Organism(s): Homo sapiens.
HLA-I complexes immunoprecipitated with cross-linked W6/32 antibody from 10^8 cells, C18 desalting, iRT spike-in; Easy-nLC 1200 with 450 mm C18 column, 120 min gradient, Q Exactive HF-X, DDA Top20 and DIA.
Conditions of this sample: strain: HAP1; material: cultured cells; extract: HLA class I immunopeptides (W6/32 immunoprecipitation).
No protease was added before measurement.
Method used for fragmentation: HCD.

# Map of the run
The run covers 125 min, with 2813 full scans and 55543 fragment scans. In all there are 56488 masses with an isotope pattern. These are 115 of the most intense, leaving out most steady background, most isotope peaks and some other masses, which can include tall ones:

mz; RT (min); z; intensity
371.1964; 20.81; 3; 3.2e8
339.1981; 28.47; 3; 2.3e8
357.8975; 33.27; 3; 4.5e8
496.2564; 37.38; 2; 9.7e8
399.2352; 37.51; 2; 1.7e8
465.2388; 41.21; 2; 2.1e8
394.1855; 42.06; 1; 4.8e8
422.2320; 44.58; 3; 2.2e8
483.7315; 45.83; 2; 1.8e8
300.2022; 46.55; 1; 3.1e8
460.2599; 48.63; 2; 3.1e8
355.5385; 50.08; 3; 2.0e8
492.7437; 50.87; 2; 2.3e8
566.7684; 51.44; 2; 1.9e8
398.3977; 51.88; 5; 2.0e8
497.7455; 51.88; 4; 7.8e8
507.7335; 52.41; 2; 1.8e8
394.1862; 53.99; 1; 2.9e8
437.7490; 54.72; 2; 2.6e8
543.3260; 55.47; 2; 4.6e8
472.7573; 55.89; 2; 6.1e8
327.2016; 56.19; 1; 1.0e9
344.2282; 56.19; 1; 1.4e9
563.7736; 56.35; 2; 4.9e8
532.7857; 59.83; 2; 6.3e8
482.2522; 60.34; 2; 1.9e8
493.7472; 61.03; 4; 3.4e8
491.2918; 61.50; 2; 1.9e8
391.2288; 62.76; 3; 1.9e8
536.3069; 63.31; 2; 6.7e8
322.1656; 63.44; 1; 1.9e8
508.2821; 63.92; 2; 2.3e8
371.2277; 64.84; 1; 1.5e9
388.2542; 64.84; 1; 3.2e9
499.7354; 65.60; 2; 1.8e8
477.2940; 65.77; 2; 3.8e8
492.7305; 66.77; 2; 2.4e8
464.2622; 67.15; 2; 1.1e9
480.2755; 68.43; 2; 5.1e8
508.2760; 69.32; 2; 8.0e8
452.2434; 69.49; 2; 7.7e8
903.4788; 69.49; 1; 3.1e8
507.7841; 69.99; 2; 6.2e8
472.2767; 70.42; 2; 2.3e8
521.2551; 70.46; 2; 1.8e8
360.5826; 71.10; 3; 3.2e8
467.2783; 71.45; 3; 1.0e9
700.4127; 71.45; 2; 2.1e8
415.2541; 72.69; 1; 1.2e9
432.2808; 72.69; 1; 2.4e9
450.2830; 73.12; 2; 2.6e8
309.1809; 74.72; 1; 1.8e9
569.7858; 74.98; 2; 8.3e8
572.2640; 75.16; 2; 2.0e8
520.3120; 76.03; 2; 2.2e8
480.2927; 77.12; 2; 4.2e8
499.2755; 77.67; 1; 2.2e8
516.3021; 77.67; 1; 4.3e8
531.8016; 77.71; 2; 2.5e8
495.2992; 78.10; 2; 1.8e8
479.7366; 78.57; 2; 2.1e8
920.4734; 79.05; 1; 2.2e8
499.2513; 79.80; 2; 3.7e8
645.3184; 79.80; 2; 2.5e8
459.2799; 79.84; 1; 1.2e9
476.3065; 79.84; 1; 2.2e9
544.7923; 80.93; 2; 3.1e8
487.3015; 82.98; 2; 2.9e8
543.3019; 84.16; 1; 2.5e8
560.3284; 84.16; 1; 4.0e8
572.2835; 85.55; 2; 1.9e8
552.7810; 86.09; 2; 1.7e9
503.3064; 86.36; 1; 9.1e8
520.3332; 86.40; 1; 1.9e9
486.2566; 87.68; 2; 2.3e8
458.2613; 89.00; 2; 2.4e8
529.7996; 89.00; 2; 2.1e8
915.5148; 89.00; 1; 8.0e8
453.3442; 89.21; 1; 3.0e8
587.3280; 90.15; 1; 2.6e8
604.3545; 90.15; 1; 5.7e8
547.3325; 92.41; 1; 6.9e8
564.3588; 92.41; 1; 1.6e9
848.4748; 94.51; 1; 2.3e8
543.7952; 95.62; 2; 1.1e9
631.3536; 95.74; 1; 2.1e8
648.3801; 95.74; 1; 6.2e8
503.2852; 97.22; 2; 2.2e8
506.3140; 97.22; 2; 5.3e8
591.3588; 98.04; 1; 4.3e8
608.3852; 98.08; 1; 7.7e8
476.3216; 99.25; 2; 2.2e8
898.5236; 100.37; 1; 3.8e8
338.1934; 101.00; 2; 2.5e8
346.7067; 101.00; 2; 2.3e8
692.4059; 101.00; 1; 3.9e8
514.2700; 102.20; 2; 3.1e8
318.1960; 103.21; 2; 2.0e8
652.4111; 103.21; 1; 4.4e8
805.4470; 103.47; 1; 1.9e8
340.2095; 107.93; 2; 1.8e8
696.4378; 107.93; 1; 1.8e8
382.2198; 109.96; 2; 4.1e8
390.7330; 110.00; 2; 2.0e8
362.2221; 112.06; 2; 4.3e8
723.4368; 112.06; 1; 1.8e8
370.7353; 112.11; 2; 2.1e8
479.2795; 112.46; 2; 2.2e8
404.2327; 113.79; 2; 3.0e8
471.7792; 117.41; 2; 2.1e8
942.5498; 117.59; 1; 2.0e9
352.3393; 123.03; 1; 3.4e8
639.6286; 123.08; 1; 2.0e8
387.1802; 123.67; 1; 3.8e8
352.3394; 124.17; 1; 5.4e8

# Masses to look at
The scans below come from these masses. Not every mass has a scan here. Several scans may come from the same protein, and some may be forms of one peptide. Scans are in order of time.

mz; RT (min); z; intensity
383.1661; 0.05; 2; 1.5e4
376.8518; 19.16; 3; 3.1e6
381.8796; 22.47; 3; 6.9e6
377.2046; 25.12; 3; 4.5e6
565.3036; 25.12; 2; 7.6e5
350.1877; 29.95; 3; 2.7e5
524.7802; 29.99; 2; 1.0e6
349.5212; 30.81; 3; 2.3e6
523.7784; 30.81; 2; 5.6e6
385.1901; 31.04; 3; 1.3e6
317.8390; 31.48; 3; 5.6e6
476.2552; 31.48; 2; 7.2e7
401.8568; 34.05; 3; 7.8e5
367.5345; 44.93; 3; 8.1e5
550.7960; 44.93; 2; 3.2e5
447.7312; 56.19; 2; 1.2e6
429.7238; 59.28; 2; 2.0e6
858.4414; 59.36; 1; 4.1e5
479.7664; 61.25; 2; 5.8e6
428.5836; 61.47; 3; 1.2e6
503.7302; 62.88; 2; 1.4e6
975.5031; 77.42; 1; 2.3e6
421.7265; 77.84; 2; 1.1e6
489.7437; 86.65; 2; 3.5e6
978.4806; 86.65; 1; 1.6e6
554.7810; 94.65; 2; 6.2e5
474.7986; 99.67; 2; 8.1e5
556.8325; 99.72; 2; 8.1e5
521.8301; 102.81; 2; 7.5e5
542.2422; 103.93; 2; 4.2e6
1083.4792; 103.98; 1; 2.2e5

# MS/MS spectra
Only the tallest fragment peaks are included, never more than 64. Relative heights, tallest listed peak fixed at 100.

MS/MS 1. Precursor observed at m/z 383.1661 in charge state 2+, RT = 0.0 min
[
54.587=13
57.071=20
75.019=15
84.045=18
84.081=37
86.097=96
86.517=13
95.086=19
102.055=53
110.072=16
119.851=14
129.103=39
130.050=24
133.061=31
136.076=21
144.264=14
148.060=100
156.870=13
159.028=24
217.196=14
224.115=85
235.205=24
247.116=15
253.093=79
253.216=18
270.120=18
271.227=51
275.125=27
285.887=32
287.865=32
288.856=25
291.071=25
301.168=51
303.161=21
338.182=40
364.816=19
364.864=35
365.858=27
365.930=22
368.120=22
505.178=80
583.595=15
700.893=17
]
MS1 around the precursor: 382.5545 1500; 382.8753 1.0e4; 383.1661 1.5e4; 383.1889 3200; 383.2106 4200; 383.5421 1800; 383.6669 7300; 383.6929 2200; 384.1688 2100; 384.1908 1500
Best match: no peptide assigned

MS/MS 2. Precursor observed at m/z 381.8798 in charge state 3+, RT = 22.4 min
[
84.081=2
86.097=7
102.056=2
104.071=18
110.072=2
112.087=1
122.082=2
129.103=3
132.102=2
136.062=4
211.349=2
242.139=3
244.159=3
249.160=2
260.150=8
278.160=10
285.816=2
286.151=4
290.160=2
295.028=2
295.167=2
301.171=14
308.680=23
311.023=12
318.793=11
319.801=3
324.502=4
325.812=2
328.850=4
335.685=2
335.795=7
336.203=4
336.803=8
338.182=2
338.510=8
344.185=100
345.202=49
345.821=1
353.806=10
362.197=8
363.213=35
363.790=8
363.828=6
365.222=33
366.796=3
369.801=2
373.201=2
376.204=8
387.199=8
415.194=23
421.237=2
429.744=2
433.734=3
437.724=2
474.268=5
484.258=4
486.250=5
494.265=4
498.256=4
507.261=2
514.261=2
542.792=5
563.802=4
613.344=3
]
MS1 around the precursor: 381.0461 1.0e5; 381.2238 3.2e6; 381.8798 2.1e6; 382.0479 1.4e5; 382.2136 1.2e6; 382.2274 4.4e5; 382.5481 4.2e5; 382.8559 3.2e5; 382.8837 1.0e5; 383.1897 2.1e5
Best match: REEVRGREL
Est. probability: 0.99
From: Lamin-B1 (LMNB1, P20700)
Peak annotations:
mz,ion
132.102,y1
474.268,y4
365.222,y6^2
429.744,y7^2
494.265,y8^2
286.151,b2
415.194,b3
514.261,b4
335.685,b5^2
613.344,y5-NH3
433.734,b7-NH3^2
498.256,b8-NH3^2
387.199,a3
376.204,precursor-NH3^3
86.097,immonium L/I
102.056,immonium E
112.087,immonium R-NH3

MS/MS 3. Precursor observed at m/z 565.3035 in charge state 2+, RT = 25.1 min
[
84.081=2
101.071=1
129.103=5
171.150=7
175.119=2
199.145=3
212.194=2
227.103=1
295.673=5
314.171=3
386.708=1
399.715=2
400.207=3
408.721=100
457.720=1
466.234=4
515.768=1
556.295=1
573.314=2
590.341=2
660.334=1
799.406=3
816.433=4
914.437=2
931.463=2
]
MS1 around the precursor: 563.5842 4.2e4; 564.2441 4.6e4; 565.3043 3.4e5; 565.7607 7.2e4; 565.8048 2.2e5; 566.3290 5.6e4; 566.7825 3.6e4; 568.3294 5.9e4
Best match: VVDPETGRTR
Est. probability: 0.99
From: ADP-ribosylation factor-like protein 6-interacting protein 4 (ARL6IP4, Q66PJ3)
Peak annotations:
mz,ion
175.119,y1
590.341,y5
295.673,y5^2
816.433,y7
408.721,y7^2
931.463,y8
466.234,y8^2
515.768,y9^2
199.145,b2
314.171,b3
573.314,y5-NH3
799.406,y7-NH3
399.715,y7-H2O^2
400.207,y7-NH3^2
914.437,y8-NH3
457.720,y8-NH3^2
171.150,a2
556.295,precursor-H2O^2
227.103,int(PE)

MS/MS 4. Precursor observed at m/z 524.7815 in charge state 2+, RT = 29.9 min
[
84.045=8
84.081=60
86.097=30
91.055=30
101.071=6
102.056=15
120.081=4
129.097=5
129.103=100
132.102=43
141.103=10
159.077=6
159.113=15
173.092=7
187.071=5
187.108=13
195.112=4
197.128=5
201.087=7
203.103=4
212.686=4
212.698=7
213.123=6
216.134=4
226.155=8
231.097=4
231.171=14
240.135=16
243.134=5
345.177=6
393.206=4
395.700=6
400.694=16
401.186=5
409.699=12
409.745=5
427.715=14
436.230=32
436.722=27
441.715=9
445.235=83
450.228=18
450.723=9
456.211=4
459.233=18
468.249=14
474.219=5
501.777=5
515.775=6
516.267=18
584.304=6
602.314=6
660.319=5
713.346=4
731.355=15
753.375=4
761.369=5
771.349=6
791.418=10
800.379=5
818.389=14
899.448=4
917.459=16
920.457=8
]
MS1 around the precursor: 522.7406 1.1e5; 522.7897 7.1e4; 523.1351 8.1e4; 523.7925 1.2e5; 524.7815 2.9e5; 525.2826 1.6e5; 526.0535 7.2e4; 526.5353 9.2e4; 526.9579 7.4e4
Best match: KESKEESVL
Est. probability: 0.99
From: Protein TUNAR (TUNAR, A0A1B0GTB2)
Peak annotations:
mz,ion
132.102,y1
231.171,y2
791.418,y7
920.457,y8
345.177,b3
602.314,b5
731.355,b6
818.389,b7
409.699,b7^2
917.459,b8
459.233,b8^2
240.135,b2-H2O
584.304,b5-H2O
713.346,b6-H2O
800.379,b7-H2O
400.694,b7-H2O^2
401.186,b7-NH3^2
899.448,b8-H2O
450.228,b8-H2O^2
450.723,b8-NH3^2
515.775,precursor-H2O^2
516.267,precursor-NH3^2
474.219,int(ESKE)
84.045,immonium E-H2O
84.081,immonium K-NH3
86.097,immonium L/I
102.056,immonium E

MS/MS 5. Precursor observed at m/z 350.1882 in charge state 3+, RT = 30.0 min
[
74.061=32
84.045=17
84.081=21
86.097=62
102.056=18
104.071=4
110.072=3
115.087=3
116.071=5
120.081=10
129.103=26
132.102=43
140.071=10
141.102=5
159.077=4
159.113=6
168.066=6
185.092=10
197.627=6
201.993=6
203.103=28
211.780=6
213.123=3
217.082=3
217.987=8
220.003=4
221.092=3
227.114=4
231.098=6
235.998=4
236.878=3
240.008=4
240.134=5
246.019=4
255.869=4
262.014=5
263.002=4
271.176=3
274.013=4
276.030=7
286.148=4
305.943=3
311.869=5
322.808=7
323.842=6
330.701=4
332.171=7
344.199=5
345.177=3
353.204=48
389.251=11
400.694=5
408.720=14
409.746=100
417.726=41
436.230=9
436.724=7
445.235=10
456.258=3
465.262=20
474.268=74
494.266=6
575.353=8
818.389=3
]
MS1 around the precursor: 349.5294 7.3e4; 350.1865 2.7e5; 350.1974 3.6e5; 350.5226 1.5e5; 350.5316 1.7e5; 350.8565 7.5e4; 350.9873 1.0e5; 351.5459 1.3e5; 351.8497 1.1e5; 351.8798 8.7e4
Same neutral mass as scan 4, in a different charge state and at about the same time. Shared peaks include that scan's b3, b7 and y1.
Best match: KESKEESVL
Est. probability: 0.85
Could also be: anything else, 0.15
From: Protein TUNAR (TUNAR, A0A1B0GTB2)
Peak annotations:
mz,ion
132.102,y1
345.177,b3
818.389,b7
240.134,b2-H2O
400.694,b7-H2O^2
84.045,immonium E-H2O
84.081,immonium K-NH3
86.097,immonium L/I
102.056,immonium E

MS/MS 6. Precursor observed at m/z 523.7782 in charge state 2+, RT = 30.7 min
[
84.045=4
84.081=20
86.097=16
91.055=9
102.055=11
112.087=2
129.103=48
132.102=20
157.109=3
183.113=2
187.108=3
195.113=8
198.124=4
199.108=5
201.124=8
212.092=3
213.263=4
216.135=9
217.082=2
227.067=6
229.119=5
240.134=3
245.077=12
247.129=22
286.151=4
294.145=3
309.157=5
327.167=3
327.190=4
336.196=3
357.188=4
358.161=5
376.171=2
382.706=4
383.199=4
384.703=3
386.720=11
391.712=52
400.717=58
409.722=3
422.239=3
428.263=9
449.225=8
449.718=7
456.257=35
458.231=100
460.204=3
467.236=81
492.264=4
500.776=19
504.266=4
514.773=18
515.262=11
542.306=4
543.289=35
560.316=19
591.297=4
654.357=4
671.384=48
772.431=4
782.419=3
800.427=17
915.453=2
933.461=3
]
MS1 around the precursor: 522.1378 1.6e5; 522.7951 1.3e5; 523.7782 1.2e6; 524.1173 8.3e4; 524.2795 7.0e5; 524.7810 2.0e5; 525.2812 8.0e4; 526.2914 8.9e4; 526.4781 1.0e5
Best match: REAVSKEDL
Est. probability: 0.99
From: Pantothenate kinase 2, mitochondrial (PANK2, Q9BZ23)
Peak annotations:
mz,ion
132.102,y1
247.129,y2
376.171,y3
504.266,y4
591.297,y5
286.151,b2
357.188,b3
456.257,b4
543.289,b5
671.384,b6
336.196,b6^2
800.427,b7
400.717,b7^2
915.453,b8
458.231,b8^2
229.119,y2-H2O
358.161,y3-H2O
654.357,b6-NH3
327.190,b6-H2O^2
782.419,b7-H2O
391.712,b7-H2O^2
449.225,b8-H2O^2
449.718,b8-NH3^2
428.263,a4
772.431,a7
514.773,precursor-H2O^2
515.262,precursor-NH3^2
187.108,int(VS)
198.124,int(SK-H2O)
216.135,int(SK)
217.082,int(ED-CO)
227.067,int(ED-H2O)
245.077,int(ED)
460.204,int(SKED)
84.045,immonium E-H2O
84.081,immonium K-NH3
86.097,immonium L/I
102.055,immonium E
112.087,immonium R-NH3

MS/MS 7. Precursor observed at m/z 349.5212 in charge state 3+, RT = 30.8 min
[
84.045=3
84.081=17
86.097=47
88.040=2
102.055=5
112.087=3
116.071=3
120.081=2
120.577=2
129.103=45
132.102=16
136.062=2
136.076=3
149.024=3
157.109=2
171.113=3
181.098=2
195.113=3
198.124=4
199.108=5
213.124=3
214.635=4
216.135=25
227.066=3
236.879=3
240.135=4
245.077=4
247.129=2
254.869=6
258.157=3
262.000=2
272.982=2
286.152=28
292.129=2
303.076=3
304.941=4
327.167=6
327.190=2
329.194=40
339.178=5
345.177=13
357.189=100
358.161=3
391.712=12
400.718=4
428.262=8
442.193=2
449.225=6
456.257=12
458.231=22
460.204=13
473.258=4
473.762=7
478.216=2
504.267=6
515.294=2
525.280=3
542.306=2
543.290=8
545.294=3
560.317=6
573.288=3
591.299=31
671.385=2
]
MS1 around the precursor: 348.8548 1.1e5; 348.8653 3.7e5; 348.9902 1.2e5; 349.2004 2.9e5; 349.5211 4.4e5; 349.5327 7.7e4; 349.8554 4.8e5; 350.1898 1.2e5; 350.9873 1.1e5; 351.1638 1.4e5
The same neutral mass as scan 6, in a different charge state and at about the same time. Recurring here: that scan's b5, b6, b7^2, b8^2, y1, y2, y4 and y5.
Best match: REAVSKEDL
Est. probability: 0.99
From: Pantothenate kinase 2, mitochondrial (PANK2, Q9BZ23)
Peak annotations:
mz,ion
132.102,y1
247.129,y2
504.267,y4
591.299,y5
286.152,b2
357.189,b3
456.257,b4
543.290,b5
671.385,b6
400.718,b7^2
458.231,b8^2
358.161,y3-H2O
573.288,y5-H2O
339.178,b3-H2O
525.280,b5-H2O
327.190,b6-H2O^2
391.712,b7-H2O^2
449.225,b8-H2O^2
258.157,a2
329.194,a3
428.262,a4
515.294,a5
171.113,int(AV)
198.124,int(SK-H2O)
216.135,int(SK)
227.066,int(ED-H2O)
245.077,int(ED)
327.167,int(SKE-H2O)
345.177,int(SKE)
460.204,int(SKED)
84.045,immonium E-H2O
84.081,immonium K-NH3
86.097,immonium L/I
88.040,immonium D
102.055,immonium E
112.087,immonium R-NH3

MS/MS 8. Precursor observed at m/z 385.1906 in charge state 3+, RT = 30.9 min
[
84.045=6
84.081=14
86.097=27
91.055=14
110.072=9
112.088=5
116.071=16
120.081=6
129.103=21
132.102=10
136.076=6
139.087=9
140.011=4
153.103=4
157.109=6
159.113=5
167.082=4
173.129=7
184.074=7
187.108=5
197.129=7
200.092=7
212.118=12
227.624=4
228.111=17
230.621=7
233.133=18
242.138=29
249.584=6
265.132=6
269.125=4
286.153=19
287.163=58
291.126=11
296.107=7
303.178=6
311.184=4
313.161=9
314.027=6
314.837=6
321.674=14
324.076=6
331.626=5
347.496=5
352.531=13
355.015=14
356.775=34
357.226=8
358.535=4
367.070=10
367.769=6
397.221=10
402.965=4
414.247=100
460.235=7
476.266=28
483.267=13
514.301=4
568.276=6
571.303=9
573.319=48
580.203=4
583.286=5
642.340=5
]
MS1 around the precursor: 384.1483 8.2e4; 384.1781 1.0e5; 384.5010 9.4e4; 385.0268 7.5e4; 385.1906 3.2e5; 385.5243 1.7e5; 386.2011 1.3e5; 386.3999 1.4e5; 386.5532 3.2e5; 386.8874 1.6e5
Best match: no confident match

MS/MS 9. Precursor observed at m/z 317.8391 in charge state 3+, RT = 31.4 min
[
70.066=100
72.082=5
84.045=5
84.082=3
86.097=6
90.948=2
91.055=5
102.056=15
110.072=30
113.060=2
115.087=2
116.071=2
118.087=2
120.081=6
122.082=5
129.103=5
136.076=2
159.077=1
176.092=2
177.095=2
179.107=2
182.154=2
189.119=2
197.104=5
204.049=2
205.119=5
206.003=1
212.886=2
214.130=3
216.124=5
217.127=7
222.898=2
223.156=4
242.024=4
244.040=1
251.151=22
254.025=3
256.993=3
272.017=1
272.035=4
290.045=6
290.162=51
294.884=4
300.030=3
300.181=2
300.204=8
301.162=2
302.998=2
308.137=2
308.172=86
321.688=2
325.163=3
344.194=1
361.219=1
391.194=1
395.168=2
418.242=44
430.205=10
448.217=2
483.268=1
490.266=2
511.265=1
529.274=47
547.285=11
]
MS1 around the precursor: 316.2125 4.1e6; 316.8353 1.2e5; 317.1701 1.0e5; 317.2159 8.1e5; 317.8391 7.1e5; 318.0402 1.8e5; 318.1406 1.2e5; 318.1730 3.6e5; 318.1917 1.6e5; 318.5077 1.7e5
Best match: HLGPEGRSV
Est. probability: 0.99
From: Transmembrane protein 276 (TMEM276, P0DTL5)
Peak annotations:
mz,ion
118.087,y1
205.119,y2
361.219,y3
418.242,y4
547.285,y5
251.151,b2
308.172,b3
344.194,y3-NH3
529.274,y5-H2O
290.162,b3-H2O
223.156,a2
214.130,int(GR)
301.162,int(GRS)
430.205,int(EGRS)
70.066,immonium P
72.082,immonium V
84.045,immonium E-H2O
86.097,immonium L/I
102.056,immonium E
110.072,immonium H

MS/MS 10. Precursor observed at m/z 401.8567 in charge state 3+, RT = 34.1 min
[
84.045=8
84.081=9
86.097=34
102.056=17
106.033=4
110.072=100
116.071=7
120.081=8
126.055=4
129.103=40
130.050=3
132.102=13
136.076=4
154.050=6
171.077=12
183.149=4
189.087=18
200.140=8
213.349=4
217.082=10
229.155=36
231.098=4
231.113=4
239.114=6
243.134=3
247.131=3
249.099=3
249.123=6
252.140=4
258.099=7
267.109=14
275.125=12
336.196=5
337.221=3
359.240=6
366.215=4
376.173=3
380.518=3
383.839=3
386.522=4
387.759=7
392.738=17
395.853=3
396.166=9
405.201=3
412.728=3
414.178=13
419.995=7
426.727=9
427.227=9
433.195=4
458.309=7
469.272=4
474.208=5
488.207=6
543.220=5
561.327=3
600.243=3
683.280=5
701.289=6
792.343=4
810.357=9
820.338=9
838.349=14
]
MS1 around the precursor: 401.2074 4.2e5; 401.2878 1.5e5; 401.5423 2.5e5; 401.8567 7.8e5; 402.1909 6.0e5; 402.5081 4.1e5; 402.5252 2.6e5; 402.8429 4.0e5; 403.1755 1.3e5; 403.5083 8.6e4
Best match: HEFEGTHHPL
Est. probability: 0.99
From: SAM and SH3 domain-containing protein 1 (SASH1, O94885)
Peak annotations:
mz,ion
132.102,y1
229.155,y2
366.215,y3
252.140,y4^2
267.109,b2
414.178,b3
543.220,b4
600.243,b5
701.289,b6
838.349,b7
488.207,b8^2
249.099,b2-H2O
396.166,b3-H2O
683.280,b6-H2O
820.338,b7-H2O
239.114,a2
810.357,a7
395.853,precursor-H2O^3
247.131,int(HH-CO)
275.125,int(HH)
376.173,int(THH)
433.195,int(GTHH)
84.045,immonium E-H2O
86.097,immonium L/I
102.056,immonium E
110.072,immonium H
120.081,immonium F

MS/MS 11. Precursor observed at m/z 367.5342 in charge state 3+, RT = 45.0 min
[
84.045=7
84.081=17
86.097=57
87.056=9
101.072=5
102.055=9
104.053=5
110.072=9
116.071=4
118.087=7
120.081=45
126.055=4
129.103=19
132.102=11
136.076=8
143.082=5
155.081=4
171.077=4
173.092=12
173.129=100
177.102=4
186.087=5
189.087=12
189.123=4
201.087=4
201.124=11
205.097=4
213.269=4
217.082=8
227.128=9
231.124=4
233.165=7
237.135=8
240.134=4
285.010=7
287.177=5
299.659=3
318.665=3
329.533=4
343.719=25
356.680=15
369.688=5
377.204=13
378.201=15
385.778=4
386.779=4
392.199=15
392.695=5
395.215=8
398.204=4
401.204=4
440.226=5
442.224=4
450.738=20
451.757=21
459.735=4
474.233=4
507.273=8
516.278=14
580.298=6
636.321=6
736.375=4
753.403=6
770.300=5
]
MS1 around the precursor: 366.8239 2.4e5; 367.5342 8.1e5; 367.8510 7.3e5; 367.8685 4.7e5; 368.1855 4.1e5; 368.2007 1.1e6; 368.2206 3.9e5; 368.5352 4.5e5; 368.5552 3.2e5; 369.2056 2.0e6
Best match: SLFGQKHNAV
Est. probability: 0.99
From: Aminoacyl tRNA synthase complex-interacting multifunctional protein 2 (AIMP2, Q13155)
Peak annotations:
mz,ion
118.087,y1
189.123,y2
440.226,y4
753.403,y7
377.204,y7^2
450.738,y8^2
201.124,b2
736.375,y7-NH3
442.224,y8-NH3^2
173.129,a2
177.102,int(FG-CO)
186.087,int(GQ)
205.097,int(FG)
84.045,immonium Q-NH3
84.081,immonium K-NH3
86.097,immonium L/I
87.056,immonium N
101.072,immonium Q
110.072,immonium H
120.081,immonium F

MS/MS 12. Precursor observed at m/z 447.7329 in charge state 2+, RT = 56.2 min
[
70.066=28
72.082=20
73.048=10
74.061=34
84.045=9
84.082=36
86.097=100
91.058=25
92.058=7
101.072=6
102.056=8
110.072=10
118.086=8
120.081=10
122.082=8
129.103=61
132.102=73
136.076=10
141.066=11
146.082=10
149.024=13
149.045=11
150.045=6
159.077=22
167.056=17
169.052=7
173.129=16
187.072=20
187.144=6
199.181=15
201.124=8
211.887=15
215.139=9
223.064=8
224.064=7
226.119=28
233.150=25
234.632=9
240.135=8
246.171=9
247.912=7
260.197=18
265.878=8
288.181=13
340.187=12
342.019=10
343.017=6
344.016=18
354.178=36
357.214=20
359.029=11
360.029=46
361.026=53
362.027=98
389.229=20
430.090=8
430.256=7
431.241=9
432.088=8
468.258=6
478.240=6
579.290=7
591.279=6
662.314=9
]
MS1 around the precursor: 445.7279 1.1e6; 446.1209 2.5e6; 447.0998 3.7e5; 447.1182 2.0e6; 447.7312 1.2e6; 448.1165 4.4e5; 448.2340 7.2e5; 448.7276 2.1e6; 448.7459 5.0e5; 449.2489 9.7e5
Best match: KEFEGATL
Est. probability: 0.70
Could also be: anything else, 0.30
From: Amyloid beta precursor protein binding family B member 2 (APBB2, Q92870), if the peptide is right
Peak annotations:
mz,ion
132.102,y1
233.150,y2
591.279,b5
662.314,b6
215.139,y2-H2O
240.135,b2-H2O
74.061,immonium T
84.045,immonium E-H2O
84.082,immonium K-NH3
86.097,immonium L/I
102.056,immonium E
120.081,immonium F

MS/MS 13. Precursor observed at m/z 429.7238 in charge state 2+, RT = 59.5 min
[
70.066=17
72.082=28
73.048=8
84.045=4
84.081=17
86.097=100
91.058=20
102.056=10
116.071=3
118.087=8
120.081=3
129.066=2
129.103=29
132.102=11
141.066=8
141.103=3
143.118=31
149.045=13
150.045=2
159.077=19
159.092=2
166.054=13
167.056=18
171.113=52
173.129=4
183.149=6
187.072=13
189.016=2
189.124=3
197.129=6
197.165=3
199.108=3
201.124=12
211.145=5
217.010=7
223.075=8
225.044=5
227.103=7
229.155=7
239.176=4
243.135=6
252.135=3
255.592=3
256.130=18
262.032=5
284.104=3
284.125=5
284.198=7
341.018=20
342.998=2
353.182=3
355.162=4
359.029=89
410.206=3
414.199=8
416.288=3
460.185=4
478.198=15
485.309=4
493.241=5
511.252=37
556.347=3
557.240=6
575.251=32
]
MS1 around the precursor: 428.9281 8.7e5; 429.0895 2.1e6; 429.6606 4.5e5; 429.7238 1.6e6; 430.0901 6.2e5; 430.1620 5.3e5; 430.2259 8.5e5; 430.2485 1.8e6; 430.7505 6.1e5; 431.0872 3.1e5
Best match: AVIPPGTGM[+15.9949]
Est. probability: 0.98
From: Iron-responsive element-binding protein 2 (IREB2, P48200)
Peak annotations:
mz,ion
166.054,y1
223.075,y2
478.198,y5
575.251,y6
171.113,b2
284.198,b3
102.056,y1-CH4SO
159.077,y2-CH4SO
414.199,y5-CH4SO
460.185,y5-H2O
511.252,y6-CH4SO
557.240,y6-H2O
143.118,a2
252.135,int(PPG)
256.130,int(PGT)
353.182,int(PPGT)
410.206,int(PPGTG)
70.066,immonium P
72.082,immonium V
86.097,immonium L/I

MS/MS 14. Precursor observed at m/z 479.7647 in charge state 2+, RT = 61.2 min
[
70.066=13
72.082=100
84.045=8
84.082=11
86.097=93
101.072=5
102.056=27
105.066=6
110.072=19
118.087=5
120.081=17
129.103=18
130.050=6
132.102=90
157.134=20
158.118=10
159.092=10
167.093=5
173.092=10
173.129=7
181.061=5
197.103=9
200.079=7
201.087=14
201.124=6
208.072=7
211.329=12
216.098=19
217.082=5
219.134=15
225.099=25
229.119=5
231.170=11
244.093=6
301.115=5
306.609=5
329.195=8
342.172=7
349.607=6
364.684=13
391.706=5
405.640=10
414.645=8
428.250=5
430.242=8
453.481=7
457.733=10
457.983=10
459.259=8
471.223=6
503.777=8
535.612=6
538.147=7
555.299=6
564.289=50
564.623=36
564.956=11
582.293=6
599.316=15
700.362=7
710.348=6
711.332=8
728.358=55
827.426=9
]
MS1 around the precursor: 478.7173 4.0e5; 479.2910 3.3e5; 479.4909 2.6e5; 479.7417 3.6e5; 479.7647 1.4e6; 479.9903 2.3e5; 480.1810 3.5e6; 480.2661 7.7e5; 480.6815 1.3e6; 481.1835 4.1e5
Best match: KEGLGNEVL
Est. probability: 0.98
From: NBAS subunit of NRZ tethering complex (NBAS, A2RRP1)
Peak annotations:
mz,ion
132.102,y1
231.170,y2
428.250,b4
599.316,b6
728.358,b7
364.684,b7^2
827.426,b8
582.293,b6-NH3
710.348,b7-H2O
711.332,b7-NH3
700.362,a7
201.124,int(EV-CO)
216.098,int(NE-CO)
229.119,int(EV)
244.093,int(NE)
301.115,int(GNE)
72.082,immonium V
84.045,immonium E-H2O
84.082,immonium K-NH3
86.097,immonium L/I
102.056,immonium E

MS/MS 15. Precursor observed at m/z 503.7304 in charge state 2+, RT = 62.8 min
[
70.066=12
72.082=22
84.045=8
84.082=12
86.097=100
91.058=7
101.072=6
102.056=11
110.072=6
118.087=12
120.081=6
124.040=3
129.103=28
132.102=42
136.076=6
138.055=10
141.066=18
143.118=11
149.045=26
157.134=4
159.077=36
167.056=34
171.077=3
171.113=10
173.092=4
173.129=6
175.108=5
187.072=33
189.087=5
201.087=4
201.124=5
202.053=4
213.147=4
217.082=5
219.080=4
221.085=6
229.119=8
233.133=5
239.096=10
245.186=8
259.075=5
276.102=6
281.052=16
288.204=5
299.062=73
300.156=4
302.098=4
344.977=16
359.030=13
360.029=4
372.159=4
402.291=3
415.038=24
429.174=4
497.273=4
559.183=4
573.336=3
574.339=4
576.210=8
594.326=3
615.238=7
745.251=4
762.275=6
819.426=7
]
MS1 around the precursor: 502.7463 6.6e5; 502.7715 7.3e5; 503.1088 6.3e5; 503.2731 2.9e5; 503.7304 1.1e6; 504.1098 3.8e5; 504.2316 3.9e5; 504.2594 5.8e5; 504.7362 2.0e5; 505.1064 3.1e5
Best match: GEDGQQM[+15.9949]IL
Est. probability: 0.99
From: Rotatin (RTTN, Q86VV8)
Peak annotations:
mz,ion
132.102,y1
245.186,y2
187.072,b2
302.098,b3
615.238,b6
762.275,b7
745.251,b7-NH3
159.077,a2
429.174,int(DGQQ)
84.045,immonium E-H2O
86.097,immonium L/I
101.072,immonium Q
102.056,immonium E

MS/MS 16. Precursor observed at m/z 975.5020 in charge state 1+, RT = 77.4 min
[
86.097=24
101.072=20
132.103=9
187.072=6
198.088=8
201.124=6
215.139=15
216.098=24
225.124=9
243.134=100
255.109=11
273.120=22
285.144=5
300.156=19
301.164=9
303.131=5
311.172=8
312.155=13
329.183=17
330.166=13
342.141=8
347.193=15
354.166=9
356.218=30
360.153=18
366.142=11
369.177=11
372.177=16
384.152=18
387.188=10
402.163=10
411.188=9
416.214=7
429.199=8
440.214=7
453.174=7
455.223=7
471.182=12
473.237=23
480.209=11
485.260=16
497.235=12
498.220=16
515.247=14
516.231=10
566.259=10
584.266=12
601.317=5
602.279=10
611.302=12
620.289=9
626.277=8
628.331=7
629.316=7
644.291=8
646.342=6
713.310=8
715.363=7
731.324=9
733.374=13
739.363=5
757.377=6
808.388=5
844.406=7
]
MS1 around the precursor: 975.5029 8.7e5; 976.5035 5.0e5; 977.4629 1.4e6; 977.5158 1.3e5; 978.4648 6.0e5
Best match: IELEGSQSL
Est. probability: 0.99
From: Active breakpoint cluster region-related protein (ABR, Q12979)
Peak annotations:
mz,ion
132.103,y1
347.193,y3
620.289,y6
733.374,y7
243.134,b2
356.218,b3
485.260,b4
629.316,b6
757.377,b7
844.406,b8
201.124,y2-H2O
329.183,y3-H2O
416.214,y4-H2O
473.237,y5-H2O
602.279,y6-H2O
715.363,y7-H2O
611.302,b6-H2O
739.363,b7-H2O
215.139,a2
601.317,a6
255.109,int(GSQ-H2O)
273.120,int(GSQ)
300.156,int(LEG)
303.131,int(SQS)
354.166,int(ELE-H2O)
360.153,int(GSQS)
372.177,int(ELE)
387.188,int(LEGS)
402.163,int(EGSQ)
429.199,int(ELEG)
86.097,immonium L/I
101.072,immonium Q

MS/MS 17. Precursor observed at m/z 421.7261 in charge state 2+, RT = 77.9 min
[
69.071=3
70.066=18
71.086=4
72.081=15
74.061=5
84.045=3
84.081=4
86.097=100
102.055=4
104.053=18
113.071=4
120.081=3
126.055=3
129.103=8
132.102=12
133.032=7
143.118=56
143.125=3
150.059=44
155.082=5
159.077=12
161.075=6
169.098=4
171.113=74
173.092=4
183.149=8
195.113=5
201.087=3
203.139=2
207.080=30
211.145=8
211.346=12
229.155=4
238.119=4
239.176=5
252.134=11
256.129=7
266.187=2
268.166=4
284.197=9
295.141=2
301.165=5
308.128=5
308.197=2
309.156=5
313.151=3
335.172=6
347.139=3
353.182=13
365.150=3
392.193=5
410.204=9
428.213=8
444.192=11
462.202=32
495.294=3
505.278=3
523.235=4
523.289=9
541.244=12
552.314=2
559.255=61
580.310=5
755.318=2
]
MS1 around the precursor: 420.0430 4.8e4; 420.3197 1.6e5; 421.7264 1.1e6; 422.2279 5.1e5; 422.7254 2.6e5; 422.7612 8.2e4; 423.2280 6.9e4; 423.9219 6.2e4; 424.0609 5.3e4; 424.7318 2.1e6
Against scan 13, the neutral mass is about 16.00 Da lighter. Shared peaks include that scan's b2 and b3. Moved by the same mass: scan 13's y1 to 150.059, y2 to 207.080, y5 to 462.202, y6 to 559.255.
Best match: AVIPPGTGM
Est. probability: 0.99
From: Iron-responsive element-binding protein 2 (IREB2, P48200)
Peak annotations:
mz,ion
150.059,y1
207.080,y2
308.128,y3
365.150,y4
462.202,y5
559.255,y6
171.113,b2
284.197,b3
347.139,y4-H2O
444.192,y5-H2O
541.244,y6-H2O
266.187,b3-H2O
143.118,a2
155.082,int(PG)
159.077,int(GT)
183.149,int(IP-CO)
195.113,int(PP)
211.145,int(IP)
238.119,int(PGT-H2O)
252.134,int(PPG)
256.129,int(PGT)
308.197,int(IPP)
313.151,int(PGTG)
353.182,int(PPGT)
410.204,int(PPGTG)
70.066,immonium P
72.081,immonium V
74.061,immonium T
86.097,immonium L/I
104.053,immonium M

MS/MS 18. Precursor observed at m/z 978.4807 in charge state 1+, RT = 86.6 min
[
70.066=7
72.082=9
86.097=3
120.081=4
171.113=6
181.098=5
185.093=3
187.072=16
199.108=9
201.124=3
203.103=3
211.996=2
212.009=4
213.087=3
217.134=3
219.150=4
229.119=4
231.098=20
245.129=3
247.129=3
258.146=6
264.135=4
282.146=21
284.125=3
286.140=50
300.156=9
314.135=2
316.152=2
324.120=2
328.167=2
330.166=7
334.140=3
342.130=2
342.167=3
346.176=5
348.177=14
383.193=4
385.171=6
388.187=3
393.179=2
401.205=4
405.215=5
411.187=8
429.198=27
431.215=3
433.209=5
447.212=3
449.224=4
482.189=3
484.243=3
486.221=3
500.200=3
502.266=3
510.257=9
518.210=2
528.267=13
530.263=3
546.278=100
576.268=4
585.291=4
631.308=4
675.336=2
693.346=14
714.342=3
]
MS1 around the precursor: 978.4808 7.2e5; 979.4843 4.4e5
Best match: GEVFPTTEV
Est. probability: 0.99
From: NBAS subunit of NRZ tethering complex (NBAS, A2RRP1)
Peak annotations:
mz,ion
247.129,y2
348.177,y3
449.224,y4
546.278,y5
693.346,y6
187.072,b2
286.140,b3
433.209,b4
530.263,b5
631.308,b6
229.119,y2-H2O
330.166,y3-H2O
431.215,y4-H2O
528.267,y5-H2O
675.336,y6-H2O
714.342,b7-H2O
258.146,a3
405.215,a4
502.266,a5
171.113,int(PT-CO)
181.098,int(PT-H2O)
185.093,int(TT-H2O)
199.108,int(PT)
203.103,int(TT)
213.087,int(TE-H2O)
217.134,int(FP-CO)
231.098,int(TE)
245.129,int(FP)
282.146,int(PTT-H2O)
300.156,int(PTT)
328.167,int(FPT-H2O)
346.176,int(FPT)
429.198,int(PTTE)
70.066,immonium P
72.082,immonium V
120.081,immonium F

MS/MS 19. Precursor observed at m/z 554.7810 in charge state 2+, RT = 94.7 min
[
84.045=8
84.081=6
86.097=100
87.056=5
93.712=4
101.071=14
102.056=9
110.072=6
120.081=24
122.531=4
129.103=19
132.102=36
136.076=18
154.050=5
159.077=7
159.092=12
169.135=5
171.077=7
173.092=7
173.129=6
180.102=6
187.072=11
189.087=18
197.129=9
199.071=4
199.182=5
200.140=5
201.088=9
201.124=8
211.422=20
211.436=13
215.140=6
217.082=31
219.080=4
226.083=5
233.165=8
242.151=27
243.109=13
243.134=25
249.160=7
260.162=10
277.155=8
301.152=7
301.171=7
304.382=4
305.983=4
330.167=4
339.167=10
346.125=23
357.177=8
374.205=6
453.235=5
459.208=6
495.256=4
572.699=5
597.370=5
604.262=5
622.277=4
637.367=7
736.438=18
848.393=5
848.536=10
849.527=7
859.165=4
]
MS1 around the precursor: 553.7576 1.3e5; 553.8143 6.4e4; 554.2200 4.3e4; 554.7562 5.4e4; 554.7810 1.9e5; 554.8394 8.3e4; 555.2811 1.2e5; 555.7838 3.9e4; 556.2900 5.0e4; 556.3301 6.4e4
Best match: SEEIYINQL
Est. probability: 0.99
From: Active breakpoint cluster region-related protein (ABR, Q12979)
Peak annotations:
mz,ion
132.102,y1
260.162,y2
374.205,y3
217.082,b2
346.125,b3
459.208,b4
622.277,b5
242.151,y2-H2O
243.134,y2-NH3
357.177,y3-NH3
199.071,b2-H2O
604.262,b5-H2O
189.087,a2
243.109,int(NQ)
249.160,int(IY-CO)
277.155,int(IY)
84.045,immonium E-H2O
86.097,immonium L/I
87.056,immonium N
101.071,immonium Q
102.056,immonium E
136.076,immonium Y

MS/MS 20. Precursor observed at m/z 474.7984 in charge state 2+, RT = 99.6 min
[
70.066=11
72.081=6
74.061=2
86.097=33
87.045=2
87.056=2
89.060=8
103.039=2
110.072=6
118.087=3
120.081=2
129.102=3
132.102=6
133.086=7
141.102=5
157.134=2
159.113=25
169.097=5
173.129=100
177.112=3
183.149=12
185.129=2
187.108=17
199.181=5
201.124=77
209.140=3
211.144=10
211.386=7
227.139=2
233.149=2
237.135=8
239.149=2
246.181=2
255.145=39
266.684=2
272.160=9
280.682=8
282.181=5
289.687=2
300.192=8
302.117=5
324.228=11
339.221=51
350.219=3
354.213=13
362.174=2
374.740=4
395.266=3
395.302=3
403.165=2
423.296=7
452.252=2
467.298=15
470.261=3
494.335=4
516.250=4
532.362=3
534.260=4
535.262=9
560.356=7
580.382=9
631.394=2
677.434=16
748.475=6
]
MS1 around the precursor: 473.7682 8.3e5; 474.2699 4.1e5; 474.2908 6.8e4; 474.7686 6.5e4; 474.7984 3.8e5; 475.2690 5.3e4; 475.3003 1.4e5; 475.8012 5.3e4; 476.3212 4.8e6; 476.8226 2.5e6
Best match: SLAPIIVHV
Est. probability: 0.99
From: Voltage-dependent L-type calcium channel subunit beta-4 (CACNB4, O00305)
Peak annotations:
mz,ion
118.087,y1
255.145,y2
354.213,y3
467.298,y4
580.382,y5
677.434,y6
339.221,y6^2
748.475,y7
374.740,y7^2
201.124,b2
272.160,b3
237.135,y2-H2O
173.129,a2
141.102,int(AP-CO)
157.134,int(LA-CO)
169.097,int(AP)
183.149,int(PI-CO)
185.129,int(LA)
211.144,int(PI)
282.181,int(LAP)
324.228,int(PII)
350.219,int(IVH)
395.266,int(LAPI)
423.296,int(PIIV)
560.356,int(PIIVH)
70.066,immonium P
72.081,immonium V
86.097,immonium L/I
110.072,immonium H

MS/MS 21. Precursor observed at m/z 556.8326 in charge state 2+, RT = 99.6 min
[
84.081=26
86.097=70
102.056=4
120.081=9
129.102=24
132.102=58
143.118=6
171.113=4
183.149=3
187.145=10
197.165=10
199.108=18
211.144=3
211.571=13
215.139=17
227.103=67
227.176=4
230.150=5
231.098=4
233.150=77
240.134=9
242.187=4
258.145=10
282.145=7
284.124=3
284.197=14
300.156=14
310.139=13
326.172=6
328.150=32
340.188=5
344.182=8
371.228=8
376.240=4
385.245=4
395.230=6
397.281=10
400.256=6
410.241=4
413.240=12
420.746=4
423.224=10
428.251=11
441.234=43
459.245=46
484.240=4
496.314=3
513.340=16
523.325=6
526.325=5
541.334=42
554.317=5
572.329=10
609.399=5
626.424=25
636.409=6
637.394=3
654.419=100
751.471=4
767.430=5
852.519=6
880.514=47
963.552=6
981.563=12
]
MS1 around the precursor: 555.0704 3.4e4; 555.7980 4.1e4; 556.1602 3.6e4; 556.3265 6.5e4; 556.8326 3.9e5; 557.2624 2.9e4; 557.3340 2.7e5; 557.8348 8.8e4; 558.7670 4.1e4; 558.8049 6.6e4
Best match: KEGLILPETL
Est. probability: 0.99
From: Cyclic AMP-responsive element-binding protein 3 (CREB3, O43889)
Peak annotations:
mz,ion
132.102,y1
233.150,y2
459.245,y4
572.329,y5
258.145,b2
428.251,b4
541.334,b5
654.419,b6
751.471,b7
376.240,b7^2
880.514,b8
981.563,b9
215.139,y2-H2O
344.182,y3-H2O
441.234,y4-H2O
554.317,y5-H2O
240.134,b2-H2O
410.241,b4-H2O
523.325,b5-H2O
636.409,b6-H2O
637.394,b6-NH3
963.552,b9-H2O
230.150,a2
400.256,a4
513.340,a5
626.424,a6
852.519,a8
143.118,int(GL-CO)
171.113,int(GL)
183.149,int(LP-CO)
199.108,int(PE-CO)
211.144,int(LP)
227.103,int(PE)
227.176,int(LI)
231.098,int(ET)
282.145,int(EGL-H2O)
284.197,int(GLI)
300.156,int(EGL)
310.139,int(PET-H2O)
328.150,int(PET)
340.188,int(LPE)
397.281,int(GLIL)
413.240,int(EGLI)
84.081,immonium K-NH3
86.097,immonium L/I
102.056,immonium E

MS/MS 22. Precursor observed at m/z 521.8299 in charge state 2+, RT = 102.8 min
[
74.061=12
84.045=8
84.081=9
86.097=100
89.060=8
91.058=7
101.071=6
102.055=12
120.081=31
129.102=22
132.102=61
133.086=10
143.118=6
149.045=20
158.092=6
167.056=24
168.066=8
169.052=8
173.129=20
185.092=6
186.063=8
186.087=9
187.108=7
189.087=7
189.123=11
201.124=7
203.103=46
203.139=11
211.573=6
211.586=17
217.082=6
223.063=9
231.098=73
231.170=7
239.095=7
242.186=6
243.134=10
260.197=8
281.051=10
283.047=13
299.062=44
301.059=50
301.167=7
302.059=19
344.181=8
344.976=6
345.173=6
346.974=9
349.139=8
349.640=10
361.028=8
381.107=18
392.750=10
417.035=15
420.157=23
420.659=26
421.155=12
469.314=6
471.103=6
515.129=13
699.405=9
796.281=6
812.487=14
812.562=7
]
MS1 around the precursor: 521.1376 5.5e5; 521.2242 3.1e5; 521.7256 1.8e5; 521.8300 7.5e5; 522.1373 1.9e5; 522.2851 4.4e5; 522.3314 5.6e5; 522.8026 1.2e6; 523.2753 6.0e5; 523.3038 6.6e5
Best match: TEILKNLVL
Est. probability: 0.95
From: NEDD8-activating enzyme E1 regulatory subunit (NAE1, Q13564)
Peak annotations:
mz,ion
132.102,y1
231.170,y2
812.562,y7
231.098,b2
344.181,b3
699.405,b6
812.487,b7
74.061,a1
203.103,a2
469.314,int(ILKN)
84.045,immonium E-H2O
84.081,immonium K-NH3
86.097,immonium L/I
102.055,immonium E

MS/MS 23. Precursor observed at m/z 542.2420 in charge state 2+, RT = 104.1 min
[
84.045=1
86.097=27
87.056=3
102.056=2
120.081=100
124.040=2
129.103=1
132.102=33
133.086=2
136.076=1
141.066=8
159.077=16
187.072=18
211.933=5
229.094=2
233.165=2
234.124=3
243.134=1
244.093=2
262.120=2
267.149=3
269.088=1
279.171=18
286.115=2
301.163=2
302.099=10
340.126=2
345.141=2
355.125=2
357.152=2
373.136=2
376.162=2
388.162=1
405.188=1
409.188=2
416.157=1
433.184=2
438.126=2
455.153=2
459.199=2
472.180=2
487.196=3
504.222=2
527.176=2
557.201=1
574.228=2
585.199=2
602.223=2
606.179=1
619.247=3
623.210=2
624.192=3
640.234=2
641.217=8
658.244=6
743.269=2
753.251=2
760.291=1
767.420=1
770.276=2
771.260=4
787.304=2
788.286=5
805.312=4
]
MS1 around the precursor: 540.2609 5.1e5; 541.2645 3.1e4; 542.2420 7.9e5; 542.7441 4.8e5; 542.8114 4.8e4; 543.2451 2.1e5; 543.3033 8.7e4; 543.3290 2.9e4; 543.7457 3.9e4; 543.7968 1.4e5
Best match: GEDAGNNFFL
Est. probability: 0.99
From: NEDD8-activating enzyme E1 regulatory subunit (NAE1, Q13564)
Peak annotations:
mz,ion
132.102,y1
279.171,y2
187.072,b2
302.099,b3
373.136,b4
658.244,b7
805.312,b8
355.125,b4-H2O
527.176,b6-NH3
640.234,b7-H2O
641.217,b7-NH3
787.304,b8-H2O
788.286,b8-NH3
159.077,a2
345.141,a4
229.094,int(NN)
234.124,int(NF-CO)
244.093,int(DAG)
262.120,int(NF)
286.115,int(GNN)
357.152,int(AGNN)
376.162,int(NNF)
409.188,int(NFF)
433.184,int(GNNF)
84.045,immonium E-H2O
86.097,immonium L/I
87.056,immonium N
102.056,immonium E
120.081,immonium F

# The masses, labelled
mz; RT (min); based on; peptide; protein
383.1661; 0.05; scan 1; unknown; -
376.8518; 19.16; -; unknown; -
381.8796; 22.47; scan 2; REEVRGREL; LMNB1
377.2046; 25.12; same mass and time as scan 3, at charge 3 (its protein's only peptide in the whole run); VVDPETGRTR; ARL6IP4 (rests on one peptide)
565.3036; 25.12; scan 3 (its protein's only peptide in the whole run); VVDPETGRTR; ARL6IP4 (rests on one peptide)
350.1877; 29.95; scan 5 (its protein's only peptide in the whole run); KESKEESVL; TUNAR (rests on one peptide)
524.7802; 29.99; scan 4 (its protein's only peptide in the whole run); KESKEESVL; TUNAR (rests on one peptide)
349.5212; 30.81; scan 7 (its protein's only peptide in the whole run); REAVSKEDL; PANK2 (rests on one peptide)
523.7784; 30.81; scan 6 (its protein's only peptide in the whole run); REAVSKEDL; PANK2 (rests on one peptide)
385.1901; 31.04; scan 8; unknown; -
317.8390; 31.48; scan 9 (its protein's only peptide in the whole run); HLGPEGRSV; TMEM276 (rests on one peptide)
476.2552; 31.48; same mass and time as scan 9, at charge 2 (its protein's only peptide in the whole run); HLGPEGRSV; TMEM276 (rests on one peptide)
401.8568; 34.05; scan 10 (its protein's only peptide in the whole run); HEFEGTHHPL; SASH1 (rests on one peptide)
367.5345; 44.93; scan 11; SLFGQKHNAV; AIMP2
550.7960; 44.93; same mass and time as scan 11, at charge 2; SLFGQKHNAV; AIMP2
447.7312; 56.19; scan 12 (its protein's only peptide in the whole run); KEFEGATL (uncertain); APBB2, if the peptide is right (rests on one peptide)
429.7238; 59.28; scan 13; AVIPPGTGM[+15.9949]; IREB2
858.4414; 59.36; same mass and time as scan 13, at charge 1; AVIPPGTGM[+15.9949]; IREB2
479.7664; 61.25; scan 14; KEGLGNEVL; NBAS
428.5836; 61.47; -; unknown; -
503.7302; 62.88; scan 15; GEDGQQM[+15.9949]IL; RTTN
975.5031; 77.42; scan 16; IELEGSQSL; ABR
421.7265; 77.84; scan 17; AVIPPGTGM; IREB2
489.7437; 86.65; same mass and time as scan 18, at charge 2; GEVFPTTEV; NBAS
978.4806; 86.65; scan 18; GEVFPTTEV; NBAS
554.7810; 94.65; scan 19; SEEIYINQL; ABR
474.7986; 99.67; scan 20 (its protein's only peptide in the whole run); SLAPIIVHV; CACNB4 (rests on one peptide)
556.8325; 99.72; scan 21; KEGLILPETL; CREB3
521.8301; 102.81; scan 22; TEILKNLVL; NAE1
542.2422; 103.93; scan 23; GEDAGNNFFL; NAE1
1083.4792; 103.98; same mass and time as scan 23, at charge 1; GEDAGNNFFL; NAE1

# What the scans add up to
- Scans 14 and 18: 2 peptides of NBAS subunit of NRZ tethering complex (NBAS, A2RRP1). These scans cover residues 1520-1528 and 2213-2221 of its 2371 residues.
- Scans 16 and 19: 2 peptides of Active breakpoint cluster region-related protein (ABR, Q12979). These scans cover residues 102-110 and 557-565 of its 859 residues.
- Scans 22 and 23: 2 peptides of NEDD8-activating enzyme E1 regulatory subunit (NAE1, Q13564). These scans cover residues 43-51 and 67-76 of its 534 residues.